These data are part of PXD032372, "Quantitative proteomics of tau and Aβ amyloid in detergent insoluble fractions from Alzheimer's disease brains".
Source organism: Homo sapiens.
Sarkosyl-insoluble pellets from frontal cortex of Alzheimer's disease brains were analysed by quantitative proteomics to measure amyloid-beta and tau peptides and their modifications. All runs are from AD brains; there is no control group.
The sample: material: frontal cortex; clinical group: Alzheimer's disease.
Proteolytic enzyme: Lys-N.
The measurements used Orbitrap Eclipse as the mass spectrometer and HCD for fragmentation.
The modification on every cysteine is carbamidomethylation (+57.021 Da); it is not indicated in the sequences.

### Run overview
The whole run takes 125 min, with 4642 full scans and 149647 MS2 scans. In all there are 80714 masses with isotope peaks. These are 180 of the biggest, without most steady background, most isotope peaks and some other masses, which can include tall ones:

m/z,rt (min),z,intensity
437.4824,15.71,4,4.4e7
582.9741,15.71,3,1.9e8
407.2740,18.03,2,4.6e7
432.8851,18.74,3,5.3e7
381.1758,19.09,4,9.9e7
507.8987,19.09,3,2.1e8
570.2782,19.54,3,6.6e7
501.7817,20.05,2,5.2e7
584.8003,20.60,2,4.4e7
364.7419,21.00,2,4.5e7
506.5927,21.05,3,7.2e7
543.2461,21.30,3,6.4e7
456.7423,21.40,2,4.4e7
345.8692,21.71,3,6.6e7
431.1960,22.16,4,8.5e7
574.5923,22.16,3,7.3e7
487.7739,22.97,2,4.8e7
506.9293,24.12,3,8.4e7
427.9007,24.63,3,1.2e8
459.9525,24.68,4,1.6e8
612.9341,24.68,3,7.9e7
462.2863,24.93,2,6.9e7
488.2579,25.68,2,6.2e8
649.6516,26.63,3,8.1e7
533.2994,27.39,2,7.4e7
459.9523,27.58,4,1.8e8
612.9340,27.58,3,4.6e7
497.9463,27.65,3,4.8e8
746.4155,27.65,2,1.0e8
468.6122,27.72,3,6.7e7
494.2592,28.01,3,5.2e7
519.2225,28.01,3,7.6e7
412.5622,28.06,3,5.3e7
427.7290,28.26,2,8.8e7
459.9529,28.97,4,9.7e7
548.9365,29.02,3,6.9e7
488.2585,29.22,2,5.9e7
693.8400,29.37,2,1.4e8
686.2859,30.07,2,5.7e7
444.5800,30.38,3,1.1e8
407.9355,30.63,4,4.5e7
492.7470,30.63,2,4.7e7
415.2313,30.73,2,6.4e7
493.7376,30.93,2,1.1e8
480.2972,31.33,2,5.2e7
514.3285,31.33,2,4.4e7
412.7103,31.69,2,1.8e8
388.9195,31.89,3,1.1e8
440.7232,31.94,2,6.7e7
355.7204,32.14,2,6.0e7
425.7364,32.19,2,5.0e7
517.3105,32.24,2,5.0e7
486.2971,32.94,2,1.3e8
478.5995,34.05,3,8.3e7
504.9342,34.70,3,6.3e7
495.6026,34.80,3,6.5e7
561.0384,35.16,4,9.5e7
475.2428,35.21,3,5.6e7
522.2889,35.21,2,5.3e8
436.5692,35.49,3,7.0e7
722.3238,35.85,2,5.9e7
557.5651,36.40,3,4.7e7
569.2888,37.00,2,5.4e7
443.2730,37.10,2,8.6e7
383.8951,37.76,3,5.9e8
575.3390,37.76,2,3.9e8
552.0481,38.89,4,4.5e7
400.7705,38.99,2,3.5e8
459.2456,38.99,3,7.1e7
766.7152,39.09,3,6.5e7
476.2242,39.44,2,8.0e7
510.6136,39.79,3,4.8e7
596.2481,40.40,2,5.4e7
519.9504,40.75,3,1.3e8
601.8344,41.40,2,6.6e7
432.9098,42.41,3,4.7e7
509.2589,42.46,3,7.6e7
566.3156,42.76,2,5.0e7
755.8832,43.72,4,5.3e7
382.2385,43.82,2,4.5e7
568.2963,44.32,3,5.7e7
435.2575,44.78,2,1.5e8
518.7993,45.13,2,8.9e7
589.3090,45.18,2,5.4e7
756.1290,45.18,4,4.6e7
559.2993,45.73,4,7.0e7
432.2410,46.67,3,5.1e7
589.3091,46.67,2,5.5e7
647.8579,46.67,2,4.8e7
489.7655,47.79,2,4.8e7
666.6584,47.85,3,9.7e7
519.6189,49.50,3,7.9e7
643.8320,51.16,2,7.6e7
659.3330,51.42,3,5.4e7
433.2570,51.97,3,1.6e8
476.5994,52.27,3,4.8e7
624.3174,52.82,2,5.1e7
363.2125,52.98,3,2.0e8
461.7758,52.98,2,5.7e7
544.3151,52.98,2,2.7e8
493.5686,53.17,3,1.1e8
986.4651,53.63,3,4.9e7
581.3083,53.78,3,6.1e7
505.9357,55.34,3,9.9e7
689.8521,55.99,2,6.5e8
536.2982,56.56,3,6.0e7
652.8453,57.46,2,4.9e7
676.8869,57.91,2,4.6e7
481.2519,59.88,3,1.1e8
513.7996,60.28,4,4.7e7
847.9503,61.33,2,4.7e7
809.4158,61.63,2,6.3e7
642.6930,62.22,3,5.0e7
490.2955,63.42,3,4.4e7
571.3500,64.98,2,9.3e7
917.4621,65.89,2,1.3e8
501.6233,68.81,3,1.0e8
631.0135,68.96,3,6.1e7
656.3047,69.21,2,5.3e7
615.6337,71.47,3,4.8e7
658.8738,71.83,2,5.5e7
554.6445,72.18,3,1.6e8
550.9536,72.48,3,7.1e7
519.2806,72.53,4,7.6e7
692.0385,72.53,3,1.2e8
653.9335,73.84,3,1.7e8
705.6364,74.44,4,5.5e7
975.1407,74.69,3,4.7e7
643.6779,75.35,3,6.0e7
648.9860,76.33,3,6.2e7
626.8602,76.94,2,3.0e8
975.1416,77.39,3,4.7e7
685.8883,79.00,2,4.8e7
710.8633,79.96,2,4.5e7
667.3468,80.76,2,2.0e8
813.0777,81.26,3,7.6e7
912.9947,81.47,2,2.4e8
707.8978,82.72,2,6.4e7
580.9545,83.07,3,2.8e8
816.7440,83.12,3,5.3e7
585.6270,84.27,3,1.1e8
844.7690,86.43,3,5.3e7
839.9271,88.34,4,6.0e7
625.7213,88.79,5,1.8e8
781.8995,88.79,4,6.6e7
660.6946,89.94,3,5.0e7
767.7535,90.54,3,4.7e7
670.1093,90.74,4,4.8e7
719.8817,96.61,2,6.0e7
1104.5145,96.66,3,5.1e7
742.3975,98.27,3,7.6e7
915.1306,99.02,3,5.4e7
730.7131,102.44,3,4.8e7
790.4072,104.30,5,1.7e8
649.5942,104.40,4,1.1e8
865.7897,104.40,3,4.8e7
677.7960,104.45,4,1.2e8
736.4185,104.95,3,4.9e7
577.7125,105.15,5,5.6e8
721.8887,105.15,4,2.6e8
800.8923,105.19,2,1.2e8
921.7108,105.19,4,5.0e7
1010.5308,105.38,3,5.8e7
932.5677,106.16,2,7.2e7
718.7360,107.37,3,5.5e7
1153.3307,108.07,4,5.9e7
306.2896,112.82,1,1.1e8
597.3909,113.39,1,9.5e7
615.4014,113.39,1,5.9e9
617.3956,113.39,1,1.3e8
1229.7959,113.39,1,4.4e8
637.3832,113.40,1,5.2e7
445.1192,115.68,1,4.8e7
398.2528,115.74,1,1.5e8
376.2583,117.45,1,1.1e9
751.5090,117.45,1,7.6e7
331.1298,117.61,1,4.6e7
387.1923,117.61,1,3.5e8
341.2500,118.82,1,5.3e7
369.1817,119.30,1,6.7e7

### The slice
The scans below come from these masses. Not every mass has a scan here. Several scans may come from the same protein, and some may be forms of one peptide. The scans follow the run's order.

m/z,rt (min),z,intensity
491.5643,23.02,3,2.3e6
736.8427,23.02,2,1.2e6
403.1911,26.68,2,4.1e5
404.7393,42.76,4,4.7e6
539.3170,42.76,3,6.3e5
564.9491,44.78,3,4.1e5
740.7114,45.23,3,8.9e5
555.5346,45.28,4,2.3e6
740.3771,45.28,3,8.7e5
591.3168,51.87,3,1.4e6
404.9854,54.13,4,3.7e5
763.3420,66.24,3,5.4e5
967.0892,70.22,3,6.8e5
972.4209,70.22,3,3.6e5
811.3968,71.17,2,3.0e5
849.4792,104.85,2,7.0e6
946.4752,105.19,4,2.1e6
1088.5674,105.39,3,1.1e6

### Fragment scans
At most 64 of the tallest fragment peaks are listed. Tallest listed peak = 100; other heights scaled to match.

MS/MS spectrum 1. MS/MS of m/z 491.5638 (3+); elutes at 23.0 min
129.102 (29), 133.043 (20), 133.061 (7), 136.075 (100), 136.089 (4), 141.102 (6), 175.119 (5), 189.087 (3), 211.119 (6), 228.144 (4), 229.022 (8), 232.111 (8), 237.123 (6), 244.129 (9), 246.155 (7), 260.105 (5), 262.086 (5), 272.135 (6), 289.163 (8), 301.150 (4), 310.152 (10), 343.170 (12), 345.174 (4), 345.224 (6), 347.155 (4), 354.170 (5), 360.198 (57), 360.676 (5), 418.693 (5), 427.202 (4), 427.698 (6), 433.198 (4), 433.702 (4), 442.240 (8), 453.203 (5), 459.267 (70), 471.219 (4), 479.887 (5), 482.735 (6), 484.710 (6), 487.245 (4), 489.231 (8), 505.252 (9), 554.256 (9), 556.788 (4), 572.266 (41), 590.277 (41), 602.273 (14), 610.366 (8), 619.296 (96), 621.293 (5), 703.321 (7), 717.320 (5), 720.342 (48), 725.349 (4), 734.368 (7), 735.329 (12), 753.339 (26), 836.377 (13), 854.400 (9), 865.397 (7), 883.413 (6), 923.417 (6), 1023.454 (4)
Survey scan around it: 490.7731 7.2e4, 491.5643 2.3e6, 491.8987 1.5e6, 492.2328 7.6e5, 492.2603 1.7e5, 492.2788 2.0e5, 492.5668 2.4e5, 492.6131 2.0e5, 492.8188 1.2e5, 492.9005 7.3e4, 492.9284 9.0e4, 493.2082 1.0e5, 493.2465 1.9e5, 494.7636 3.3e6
Candidates:
1) KDSTGTYTCVARN | confident, 99%
Protein: Neuronal cell adhesion molecule (NRCAM, Q92823)
Labelled peaks: 136.075 [imm. Y], 619.296 [y5], 459.267 [y4], 360.198 [y3], 720.342 [y6], 590.277 [b6], 572.266 [b6-H2O], 753.339 [b7], 133.043 [imm. C(cam)], 602.273 [y5-NH3], 836.377 [b8-H2O], 735.329 [b7-H2O], 343.170 [y3-NH3], 310.152 [y5++], 244.129 [b2], 442.240 [y4-NH3], 232.111 [int. CV-CO], 489.231 [b5], 289.163 [y2], 703.321 [y6-NH3], 133.061 [y1], 865.397 [y7-H2O], 272.135 [y2-NH3], 883.413 [y7], 427.698 [b8++], 360.676 [y6++], 262.086 [int. TC], 260.105 [int. CV], 418.693 [b8-H2O++], 487.245 [int. CVAR], 725.349 [a7], 471.219 [b5-H2O], 347.155 [int. STGT], 433.198 [y7-H2O++], 228.144 [int. AR], 189.087 [int. ST]

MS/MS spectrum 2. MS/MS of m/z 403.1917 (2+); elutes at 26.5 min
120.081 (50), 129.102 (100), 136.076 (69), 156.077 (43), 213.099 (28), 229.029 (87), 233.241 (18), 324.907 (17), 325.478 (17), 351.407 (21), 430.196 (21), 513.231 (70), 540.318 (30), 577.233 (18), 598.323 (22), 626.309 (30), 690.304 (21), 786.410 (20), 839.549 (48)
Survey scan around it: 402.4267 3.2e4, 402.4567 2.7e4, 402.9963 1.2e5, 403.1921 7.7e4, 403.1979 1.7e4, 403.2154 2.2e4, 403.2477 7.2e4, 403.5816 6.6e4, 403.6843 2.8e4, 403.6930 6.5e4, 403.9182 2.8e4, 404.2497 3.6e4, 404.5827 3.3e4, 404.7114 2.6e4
Candidates:
1) KEDGM(ox)LP | leaning, 75%
2) none of these | doubtful, 25%
Protein: Neuronal cell adhesion molecule (NRCAM, Q92823), if the peptide is right
Labelled peaks: 513.231 [b5-CH4SO], 690.304 [b6], 430.196 [b4], 577.233 [b5]

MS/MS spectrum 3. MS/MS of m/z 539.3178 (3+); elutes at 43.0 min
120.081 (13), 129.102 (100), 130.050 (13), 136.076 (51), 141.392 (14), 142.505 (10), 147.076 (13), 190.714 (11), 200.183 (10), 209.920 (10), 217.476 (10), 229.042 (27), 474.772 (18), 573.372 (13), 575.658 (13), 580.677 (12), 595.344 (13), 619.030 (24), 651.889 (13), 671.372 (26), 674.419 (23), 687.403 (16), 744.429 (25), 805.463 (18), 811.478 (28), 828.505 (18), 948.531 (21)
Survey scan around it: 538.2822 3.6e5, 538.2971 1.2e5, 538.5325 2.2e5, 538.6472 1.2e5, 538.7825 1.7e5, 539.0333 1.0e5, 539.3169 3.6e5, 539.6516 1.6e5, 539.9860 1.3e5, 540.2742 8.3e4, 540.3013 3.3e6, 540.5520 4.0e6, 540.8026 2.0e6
Candidates:
1) KNALGAIHHTISVRV | confident, 99%
Protein: Neuronal cell adhesion molecule (NRCAM, Q92823)
Labelled peaks: 811.478 [y7], 744.429 [y14++], 674.419 [y6], 948.531 [y8], 474.772 [y8++], 805.463 [b8], 687.403 [y13++], 573.372 [y5], 595.344 [y11++], 651.889 [y12++]

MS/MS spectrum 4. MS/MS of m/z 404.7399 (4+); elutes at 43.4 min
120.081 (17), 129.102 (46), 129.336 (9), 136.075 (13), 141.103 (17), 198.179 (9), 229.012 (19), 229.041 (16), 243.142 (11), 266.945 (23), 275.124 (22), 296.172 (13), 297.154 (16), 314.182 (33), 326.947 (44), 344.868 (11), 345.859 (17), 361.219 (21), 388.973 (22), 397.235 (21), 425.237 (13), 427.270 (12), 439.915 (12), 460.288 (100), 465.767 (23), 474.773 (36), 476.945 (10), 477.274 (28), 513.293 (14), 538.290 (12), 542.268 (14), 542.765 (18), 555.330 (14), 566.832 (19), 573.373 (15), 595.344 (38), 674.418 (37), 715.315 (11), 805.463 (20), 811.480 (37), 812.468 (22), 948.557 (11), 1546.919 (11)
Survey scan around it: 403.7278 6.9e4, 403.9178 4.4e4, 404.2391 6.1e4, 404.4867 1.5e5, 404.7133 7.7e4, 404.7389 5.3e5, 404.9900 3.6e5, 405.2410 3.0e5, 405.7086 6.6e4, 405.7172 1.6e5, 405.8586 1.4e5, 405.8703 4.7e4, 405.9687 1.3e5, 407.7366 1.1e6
Same neutral mass as scan 3, at another charge and at about the same time. Shared peaks include scan 3's b8, y5, y6, y7, y8++ and y11++.
Candidates:
1) KNALGAIHHTISVRV | confident, 98%
Protein: Neuronal cell adhesion molecule (NRCAM, Q92823)
Labelled peaks: 460.288 [y4], 595.344 [y11++], 674.418 [y6], 811.480 [y7], 474.773 [y8++], 314.182 [b3], 465.767 [y8-H2O++], 275.124 [int. HH], 397.235 [y11+++], 805.463 [b8], 566.832 [y10++], 297.154 [b3-NH3], 573.373 [y5], 513.293 [b10-H2O++], 555.330 [b6], 296.172 [b3-H2O], 538.290 [b6-NH3], 427.270 [b4], 243.142 [b2]

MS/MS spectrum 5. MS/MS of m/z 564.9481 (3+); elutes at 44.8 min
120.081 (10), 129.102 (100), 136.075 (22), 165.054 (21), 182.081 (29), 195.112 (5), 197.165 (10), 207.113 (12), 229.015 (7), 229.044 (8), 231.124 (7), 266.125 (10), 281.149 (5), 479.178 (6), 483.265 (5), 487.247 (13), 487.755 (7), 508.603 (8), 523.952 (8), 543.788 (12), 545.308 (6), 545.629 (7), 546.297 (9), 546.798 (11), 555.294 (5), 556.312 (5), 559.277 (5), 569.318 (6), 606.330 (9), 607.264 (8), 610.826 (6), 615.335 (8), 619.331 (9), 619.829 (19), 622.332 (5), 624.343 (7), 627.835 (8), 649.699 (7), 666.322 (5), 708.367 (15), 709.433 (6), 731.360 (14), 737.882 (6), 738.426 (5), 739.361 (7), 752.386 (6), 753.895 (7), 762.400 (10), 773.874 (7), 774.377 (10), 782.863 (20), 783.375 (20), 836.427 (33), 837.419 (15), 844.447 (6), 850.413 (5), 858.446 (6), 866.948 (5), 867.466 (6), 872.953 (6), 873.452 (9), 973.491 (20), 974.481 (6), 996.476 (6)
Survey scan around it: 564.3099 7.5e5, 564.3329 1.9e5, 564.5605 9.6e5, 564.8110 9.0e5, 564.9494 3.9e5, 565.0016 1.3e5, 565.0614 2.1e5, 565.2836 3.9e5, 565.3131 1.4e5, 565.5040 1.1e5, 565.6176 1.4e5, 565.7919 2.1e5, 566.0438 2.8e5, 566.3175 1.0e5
Candidates:
1) KSFEDIHQYREQI | confident, 99%
Protein: GTPase HRas (HRAS, P01112)
Labelled peaks: 836.427 [y6], 136.075 [imm. Y], 973.491 [y7], 782.863 [y12++], 708.367 [y5], 487.247 [y7++], 543.788 [y8++], 774.377 [y12-H2O++ M+1], 120.081 [imm. F], 607.264 [b5], 739.361 [y11++], 773.874 [y12-H2O++], 479.178 [int. SFED], 545.308 [y4], 559.277 [prec-NH3+++]

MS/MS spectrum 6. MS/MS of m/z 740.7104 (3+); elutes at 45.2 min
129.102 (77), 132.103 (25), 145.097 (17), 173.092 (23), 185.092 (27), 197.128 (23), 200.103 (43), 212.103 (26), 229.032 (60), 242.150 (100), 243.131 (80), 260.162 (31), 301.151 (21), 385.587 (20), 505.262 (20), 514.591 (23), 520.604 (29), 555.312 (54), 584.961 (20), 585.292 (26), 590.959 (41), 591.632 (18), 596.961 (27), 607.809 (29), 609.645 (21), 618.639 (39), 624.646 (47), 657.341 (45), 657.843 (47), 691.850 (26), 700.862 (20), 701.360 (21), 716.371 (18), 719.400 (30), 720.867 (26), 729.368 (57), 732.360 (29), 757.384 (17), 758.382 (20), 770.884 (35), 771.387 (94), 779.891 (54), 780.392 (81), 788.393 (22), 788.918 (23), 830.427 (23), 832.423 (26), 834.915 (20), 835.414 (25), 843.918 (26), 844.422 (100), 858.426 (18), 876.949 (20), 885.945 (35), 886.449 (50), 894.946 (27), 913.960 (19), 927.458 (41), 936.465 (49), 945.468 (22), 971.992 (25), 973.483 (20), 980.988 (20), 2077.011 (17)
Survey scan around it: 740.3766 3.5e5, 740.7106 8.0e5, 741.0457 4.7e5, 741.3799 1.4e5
Candidates:
1) KPGLWHHQTEVSGTQ(deam)TTAQL | leaning, 75%
2) KPGLWHHQTEVSGTQTTAQL picked at isotope +1 | doubtful, 10%
3) none of these | doubtful, 15%
A deamidated peptide is hard to tell from a heavier isotope of the unmodified one.
Protein: Neuronal cell adhesion molecule (NRCAM, Q92823)
Labelled peaks, taking the likeliest candidate: 242.150 [y2-H2O], 844.422 [b15++], 771.387 [b14-NH3++], 780.392 [b14++ M+1], 243.131 [y2-NH3], 729.368 [b13++], 779.891 [b14++], 886.449 [b16-H2O++ M+1], 936.465 [b17-H2O++], 657.843 [b11++ M+1], 657.341 [b11++], 885.945 [b16-H2O++], 770.884 [b14-H2O++], 260.162 [y2], 719.400 [b6], 607.809 [b10++], 894.946 [b16++], 720.867 [b13-NH3++], 691.850 [b12-H2O++], 835.414 [b15-H2O++], 132.103 [y1], 971.992 [b18-H2O++], 945.468 [b17++], 701.360 [b12++ M+1], 301.151 [int. TAQ], 980.988 [b18++], 700.862 [b12++]

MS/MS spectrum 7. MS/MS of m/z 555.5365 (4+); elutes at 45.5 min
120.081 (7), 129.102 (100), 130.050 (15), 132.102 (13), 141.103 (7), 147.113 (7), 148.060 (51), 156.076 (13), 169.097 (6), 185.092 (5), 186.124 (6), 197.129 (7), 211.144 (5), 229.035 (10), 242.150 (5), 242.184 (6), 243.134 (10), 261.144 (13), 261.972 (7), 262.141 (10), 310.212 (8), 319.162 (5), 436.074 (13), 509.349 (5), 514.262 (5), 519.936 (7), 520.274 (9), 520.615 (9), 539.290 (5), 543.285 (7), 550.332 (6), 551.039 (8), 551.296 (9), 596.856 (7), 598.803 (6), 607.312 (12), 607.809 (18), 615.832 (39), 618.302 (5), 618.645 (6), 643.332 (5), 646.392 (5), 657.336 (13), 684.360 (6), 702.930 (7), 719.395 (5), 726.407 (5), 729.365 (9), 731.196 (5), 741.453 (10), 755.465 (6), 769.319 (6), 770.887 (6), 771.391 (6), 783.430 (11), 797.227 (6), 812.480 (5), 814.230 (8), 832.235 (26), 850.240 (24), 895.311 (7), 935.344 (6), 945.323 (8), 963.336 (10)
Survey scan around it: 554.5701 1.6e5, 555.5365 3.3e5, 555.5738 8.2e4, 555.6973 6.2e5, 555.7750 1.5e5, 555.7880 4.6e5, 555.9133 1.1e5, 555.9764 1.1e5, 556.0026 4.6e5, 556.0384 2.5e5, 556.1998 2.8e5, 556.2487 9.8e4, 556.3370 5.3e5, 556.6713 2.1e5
Candidates:
1) KPGLWHHQTEVSGTQTTAQL | fairly confident, 90%
Protein: Neuronal cell adhesion molecule (NRCAM, Q92823)
Labelled peaks: 607.809 [b10++], 132.102 [y1], 657.336 [b11++], 243.134 [y2-NH3], 551.296 [prec-H2O++++ M+1], 729.365 [b13++], 520.274 [b14+++], 551.039 [prec-H2O++++], 543.285 [b9++], 771.391 [b14-NH3++], 770.887 [b14-H2O++], 598.803 [b10-H2O++], 242.150 [y2-H2O], 719.395 [b6], 643.332 [y6-H2O]

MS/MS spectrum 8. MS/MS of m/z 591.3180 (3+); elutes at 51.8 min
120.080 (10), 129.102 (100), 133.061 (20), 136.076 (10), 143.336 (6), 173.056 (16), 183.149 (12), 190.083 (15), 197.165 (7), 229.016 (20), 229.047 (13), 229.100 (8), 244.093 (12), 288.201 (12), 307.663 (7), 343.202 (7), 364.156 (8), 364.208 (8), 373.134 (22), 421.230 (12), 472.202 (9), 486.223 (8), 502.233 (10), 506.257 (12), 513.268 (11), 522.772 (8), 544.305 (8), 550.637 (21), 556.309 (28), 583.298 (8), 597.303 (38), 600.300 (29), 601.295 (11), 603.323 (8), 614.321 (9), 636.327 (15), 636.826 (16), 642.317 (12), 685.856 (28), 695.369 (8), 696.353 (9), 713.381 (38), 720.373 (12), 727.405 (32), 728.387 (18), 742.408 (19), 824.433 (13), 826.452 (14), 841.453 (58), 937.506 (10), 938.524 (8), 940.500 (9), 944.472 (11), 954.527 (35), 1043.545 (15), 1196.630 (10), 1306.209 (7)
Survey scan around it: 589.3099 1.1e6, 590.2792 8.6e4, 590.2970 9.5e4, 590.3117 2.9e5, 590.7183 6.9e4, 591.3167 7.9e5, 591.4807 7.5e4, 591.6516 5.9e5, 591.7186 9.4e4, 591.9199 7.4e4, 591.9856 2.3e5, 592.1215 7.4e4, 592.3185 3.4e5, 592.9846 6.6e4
Candidates:
1) KRVKDSDDVPMVLVGN | fairly confident, 90%
Protein: GTPase HRas (HRAS, P01112) (or a close relative)
Labelled peaks: 685.856 [b12++], 133.061 [y1], 742.408 [b13++], 173.056 [y2-NH3], 636.826 [b11++ M+1], 636.327 [b11++], 190.083 [y2], 1043.545 [b9], 513.268 [b9-H2O++], 944.472 [b8]

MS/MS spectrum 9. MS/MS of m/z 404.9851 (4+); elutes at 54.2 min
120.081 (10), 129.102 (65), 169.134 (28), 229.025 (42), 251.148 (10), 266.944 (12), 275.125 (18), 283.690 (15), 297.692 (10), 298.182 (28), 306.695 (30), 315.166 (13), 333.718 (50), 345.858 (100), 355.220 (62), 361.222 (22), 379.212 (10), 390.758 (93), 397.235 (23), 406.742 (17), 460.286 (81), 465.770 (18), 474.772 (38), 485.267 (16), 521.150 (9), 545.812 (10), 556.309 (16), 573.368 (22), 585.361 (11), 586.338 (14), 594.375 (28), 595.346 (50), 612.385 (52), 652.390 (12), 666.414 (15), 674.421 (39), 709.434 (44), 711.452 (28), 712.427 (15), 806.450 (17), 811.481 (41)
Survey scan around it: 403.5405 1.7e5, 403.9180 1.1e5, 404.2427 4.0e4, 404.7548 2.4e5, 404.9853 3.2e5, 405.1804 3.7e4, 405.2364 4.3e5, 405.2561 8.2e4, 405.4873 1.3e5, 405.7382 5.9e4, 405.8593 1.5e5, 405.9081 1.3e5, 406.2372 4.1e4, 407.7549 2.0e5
Against scan 3, this peptide measures about 0.98 Da heavier. Shared peaks include scan 3's y5, y6, y7, y8++ and y11++. Moved by the same mass: that scan's b8 to 806.450.
Candidates:
1) KN(deam)ALGAIHHTISVRV | fairly confident, 95%
Protein: Neuronal cell adhesion molecule (NRCAM, Q92823)
Labelled peaks: 460.286 [y4], 595.346 [y11++], 811.481 [y7], 674.421 [y6], 474.772 [y8++], 397.235 [y11+++], 573.368 [y5], 465.770 [y8-H2O++], 806.450 [b8], 485.267 [b5], 556.309 [b6], 586.338 [y11-H2O++], 315.166 [b3], 379.212 [int. GAIH]

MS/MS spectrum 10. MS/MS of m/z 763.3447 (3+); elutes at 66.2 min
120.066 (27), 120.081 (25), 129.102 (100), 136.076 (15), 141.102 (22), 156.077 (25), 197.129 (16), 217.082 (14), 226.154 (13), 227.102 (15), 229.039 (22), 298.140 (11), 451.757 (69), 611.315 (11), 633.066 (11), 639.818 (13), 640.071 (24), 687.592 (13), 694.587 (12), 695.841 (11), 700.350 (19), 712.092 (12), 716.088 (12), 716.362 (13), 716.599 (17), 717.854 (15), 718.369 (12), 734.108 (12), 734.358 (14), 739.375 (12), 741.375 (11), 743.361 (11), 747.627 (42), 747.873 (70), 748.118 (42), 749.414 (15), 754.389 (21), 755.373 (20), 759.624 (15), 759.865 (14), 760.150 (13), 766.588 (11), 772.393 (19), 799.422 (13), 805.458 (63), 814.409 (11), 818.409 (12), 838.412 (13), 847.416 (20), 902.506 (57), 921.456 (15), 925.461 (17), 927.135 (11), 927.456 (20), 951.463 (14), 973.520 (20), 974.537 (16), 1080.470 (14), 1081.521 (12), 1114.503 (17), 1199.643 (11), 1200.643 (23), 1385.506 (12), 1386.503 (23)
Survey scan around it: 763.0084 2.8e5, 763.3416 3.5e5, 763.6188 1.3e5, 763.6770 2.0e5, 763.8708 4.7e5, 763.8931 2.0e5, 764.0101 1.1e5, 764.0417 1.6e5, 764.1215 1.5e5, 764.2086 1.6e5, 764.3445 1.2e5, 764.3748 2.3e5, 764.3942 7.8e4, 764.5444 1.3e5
Candidates: not identified

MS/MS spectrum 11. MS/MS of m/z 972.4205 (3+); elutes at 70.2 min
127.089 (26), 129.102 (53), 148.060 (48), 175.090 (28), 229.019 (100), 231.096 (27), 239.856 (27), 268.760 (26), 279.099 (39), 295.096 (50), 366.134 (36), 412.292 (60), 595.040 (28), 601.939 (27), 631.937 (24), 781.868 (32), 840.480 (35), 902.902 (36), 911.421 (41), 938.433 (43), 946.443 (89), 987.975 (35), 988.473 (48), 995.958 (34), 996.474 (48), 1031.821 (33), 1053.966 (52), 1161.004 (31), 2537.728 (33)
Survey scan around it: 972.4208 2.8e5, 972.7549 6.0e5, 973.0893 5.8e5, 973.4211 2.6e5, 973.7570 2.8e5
Candidates:
1) KAVIKNADMSEDMQQDAVDCATQAM(ox)E | fairly confident, 90%
Protein: Dynein light chain 2, cytoplasmic (DYNLL2, Q96FJ2)
Labelled peaks: 412.292 [b4], 295.096 [y2], 988.473 [b18++ M+1], 148.060 [y1], 938.433 [b17++], 366.134 [y3], 902.902 [b16++], 987.975 [b18++], 1161.004 [b21++], 231.096 [y2-CH4SO]

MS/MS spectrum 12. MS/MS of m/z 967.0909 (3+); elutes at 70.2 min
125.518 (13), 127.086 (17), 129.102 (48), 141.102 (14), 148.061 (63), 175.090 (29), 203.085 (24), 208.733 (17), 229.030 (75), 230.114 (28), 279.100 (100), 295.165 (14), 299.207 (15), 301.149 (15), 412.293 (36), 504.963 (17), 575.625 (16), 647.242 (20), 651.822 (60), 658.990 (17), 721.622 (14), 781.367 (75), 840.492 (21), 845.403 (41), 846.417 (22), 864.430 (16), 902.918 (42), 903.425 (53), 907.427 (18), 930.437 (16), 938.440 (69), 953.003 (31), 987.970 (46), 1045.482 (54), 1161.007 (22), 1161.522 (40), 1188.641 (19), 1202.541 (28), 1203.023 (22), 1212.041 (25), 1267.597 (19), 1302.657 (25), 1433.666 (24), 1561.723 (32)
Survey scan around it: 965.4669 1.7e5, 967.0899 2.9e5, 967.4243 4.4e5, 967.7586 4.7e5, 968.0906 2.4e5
Compared with scan 11, this peptide measures about 15.99 Da lighter. Shared peaks include that scan's b4, b16++, b17++, b18++, b21++ and y1. Moved by the same mass: scan 11's y2 to 279.100.
Candidates:
1) KAVIKNADMSEDMQQDAVDCATQAME | confident, 99%
Protein: Dynein light chain 2, cytoplasmic (DYNLL2, Q96FJ2)
Labelled peaks: 279.100 [y2], 781.367 [b14++], 938.440 [b17++], 148.061 [y1], 651.822 [b12++], 1045.482 [b19++], 903.425 [b16++ M+1], 987.970 [b18++], 902.918 [b16++], 845.403 [b15++], 412.293 [b4], 1561.723 [b14], 175.090 [int. AM-CO], 1202.541 [b22-H2O++], 230.114 [int. TQ], 1302.657 [b12], 1433.666 [b13], 203.085 [int. AM], 1161.007 [b21++], 1203.023 [b22-NH3++], 840.492 [b8], 301.149 [int. ATQ], 299.207 [b3], 141.102 [b3-H2O++]

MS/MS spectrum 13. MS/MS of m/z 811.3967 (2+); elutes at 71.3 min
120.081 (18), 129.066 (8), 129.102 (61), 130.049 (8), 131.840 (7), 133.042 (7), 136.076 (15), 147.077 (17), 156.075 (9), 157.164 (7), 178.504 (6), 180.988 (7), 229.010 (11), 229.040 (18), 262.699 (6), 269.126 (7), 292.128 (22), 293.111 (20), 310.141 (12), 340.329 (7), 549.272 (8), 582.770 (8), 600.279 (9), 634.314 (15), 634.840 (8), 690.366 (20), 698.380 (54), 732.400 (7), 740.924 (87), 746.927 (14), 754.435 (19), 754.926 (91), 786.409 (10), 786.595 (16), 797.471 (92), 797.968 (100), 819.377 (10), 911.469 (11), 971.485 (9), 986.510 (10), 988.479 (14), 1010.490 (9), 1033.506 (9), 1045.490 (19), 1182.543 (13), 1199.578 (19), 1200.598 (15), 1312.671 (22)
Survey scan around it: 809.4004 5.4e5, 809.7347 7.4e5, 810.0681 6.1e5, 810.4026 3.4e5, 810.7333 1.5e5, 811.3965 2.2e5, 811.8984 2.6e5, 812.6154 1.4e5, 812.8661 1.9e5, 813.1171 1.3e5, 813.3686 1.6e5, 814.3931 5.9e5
Candidates:
1) KPLNGFESN(deam)GPGLQY | fairly confident, 85%
2) none of these | doubtful, 15%
Protein: Neuronal cell adhesion molecule (NRCAM, Q92823)
Labelled peaks: 292.128 [y2-H2O], 1312.671 [b13], 293.111 [y2-NH3], 1199.578 [b12], 1045.490 [b10], 120.081 [imm. F], 634.314 [y6], 136.076 [imm. Y], 988.479 [b9], 1182.543 [b12-NH3], 310.141 [y2], 786.409 [b7], 600.279 [b12++]

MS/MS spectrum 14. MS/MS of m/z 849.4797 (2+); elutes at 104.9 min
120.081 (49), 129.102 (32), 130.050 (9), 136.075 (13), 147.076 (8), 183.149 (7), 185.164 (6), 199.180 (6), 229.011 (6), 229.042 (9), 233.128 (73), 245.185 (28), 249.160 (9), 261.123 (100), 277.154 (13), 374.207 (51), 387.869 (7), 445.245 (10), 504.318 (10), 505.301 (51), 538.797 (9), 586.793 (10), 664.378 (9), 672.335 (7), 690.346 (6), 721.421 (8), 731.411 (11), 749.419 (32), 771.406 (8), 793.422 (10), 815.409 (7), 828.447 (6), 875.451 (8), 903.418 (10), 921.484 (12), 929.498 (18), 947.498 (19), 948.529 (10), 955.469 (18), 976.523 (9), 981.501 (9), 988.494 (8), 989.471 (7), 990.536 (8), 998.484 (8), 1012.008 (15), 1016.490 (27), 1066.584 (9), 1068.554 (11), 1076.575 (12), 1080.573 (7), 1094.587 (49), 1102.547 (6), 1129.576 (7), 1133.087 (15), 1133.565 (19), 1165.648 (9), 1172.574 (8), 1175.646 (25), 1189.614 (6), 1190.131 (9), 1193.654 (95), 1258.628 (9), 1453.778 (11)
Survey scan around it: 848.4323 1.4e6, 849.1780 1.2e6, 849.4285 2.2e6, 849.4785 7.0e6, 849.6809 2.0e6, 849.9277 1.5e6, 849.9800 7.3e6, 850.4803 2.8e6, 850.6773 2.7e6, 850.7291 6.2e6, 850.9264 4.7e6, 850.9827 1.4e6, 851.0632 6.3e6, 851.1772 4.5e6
Candidates:
1) KYIVSGTPTFVPYLI | fairly confident, 90%
Protein: Neuronal cell adhesion molecule (NRCAM, Q92823)
Labelled peaks: 1193.654 [b11], 374.207 [int. PYL], 505.301 [y4], 1094.587 [b10], 120.081 [imm. F], 749.419 [b7], 245.185 [y2], 1175.646 [b11-H2O], 136.075 [imm. Y], 1076.575 [b10-H2O], 1453.778 [b13], 731.411 [b7-H2O], 504.318 [b4], 445.245 [int. PTFV], 538.797 [b10-H2O++], 721.421 [a7]

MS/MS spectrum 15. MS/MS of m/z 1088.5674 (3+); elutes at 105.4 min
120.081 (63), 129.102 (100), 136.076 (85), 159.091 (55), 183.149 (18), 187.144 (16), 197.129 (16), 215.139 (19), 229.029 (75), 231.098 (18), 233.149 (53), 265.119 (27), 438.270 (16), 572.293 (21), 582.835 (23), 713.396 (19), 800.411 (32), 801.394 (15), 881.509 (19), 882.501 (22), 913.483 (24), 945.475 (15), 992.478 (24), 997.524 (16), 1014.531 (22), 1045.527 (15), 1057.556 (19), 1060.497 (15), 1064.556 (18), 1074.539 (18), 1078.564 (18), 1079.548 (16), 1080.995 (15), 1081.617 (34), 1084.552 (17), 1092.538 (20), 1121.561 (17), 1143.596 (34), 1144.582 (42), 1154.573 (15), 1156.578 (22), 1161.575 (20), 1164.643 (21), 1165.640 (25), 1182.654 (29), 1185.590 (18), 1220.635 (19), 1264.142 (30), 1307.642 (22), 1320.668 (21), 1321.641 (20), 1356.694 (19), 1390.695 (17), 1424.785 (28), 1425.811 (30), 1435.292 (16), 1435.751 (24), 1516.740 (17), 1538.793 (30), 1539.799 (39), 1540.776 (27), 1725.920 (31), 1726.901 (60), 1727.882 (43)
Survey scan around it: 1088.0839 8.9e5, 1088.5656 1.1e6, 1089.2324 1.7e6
Candidates:
1) KIVNPTLDSLTLEWDPPSHPNGILTEYTL | fairly confident, 90%
Protein: Neuronal cell adhesion molecule (NRCAM, Q92823)
Labelled peaks: 136.076 [imm. Y], 159.091 [imm. W], 233.149 [y2], 1539.799 [y14 M+1], 1081.617 [b10], 1725.920 [b15], 1538.793 [y14], 1182.654 [b11], 1424.785 [b13], 1165.640 [b11-NH3], 582.835 [b11-H2O++], 1164.643 [b11-H2O], 881.509 [b8], 1356.694 [y24++], 215.139 [y2-H2O], 438.270 [b4-NH3]

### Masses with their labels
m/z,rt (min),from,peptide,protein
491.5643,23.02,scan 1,KDSTGTYTCVARN,NRCAM
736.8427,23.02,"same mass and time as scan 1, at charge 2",KDSTGTYTCVARN,NRCAM
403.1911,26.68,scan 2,KEDGM(ox)LP (uncertain),"NRCAM, if the peptide is right"
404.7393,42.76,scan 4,KNALGAIHHTISVRV,NRCAM
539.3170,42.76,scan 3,KNALGAIHHTISVRV,NRCAM
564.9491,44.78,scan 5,KSFEDIHQYREQI,HRAS
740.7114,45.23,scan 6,KPGLWHHQTEVSGTQ(deam)TTAQL (uncertain),NRCAM
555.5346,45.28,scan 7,KPGLWHHQTEVSGTQTTAQL,NRCAM
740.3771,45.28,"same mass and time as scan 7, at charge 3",KPGLWHHQTEVSGTQTTAQL,NRCAM
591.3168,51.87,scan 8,KRVKDSDDVPMVLVGN,HRAS (or a close relative)
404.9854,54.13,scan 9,KN(deam)ALGAIHHTISVRV,NRCAM
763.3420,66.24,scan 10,unknown,-
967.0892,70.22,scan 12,KAVIKNADMSEDMQQDAVDCATQAME,DYNLL2
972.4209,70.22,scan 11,KAVIKNADMSEDMQQDAVDCATQAM(ox)E,DYNLL2
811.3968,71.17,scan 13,KPLNGFESN(deam)GPGLQY,NRCAM
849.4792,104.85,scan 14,KYIVSGTPTFVPYLI,NRCAM
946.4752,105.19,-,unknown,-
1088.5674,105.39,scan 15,KIVNPTLDSLTLEWDPPSHPNGILTEYTL,NRCAM

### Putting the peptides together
- Scans 1, 3, 4, 6, 7, 9, 13, 14 and 15: 6 peptides of Neuronal cell adhesion molecule (NRCAM, Q92823). These scans cover residues 343-357, 517-529, 690-709, 768-782, 805-819 and 959-987 of its 1304 residues. Scan 2 may belong here too.
- Scans 5 and 8: 2 peptides of GTPase HRas (HRAS, P01112). These scans cover residues 88-116 of its 189 residues. 1 of the peptides could also come from a close relative.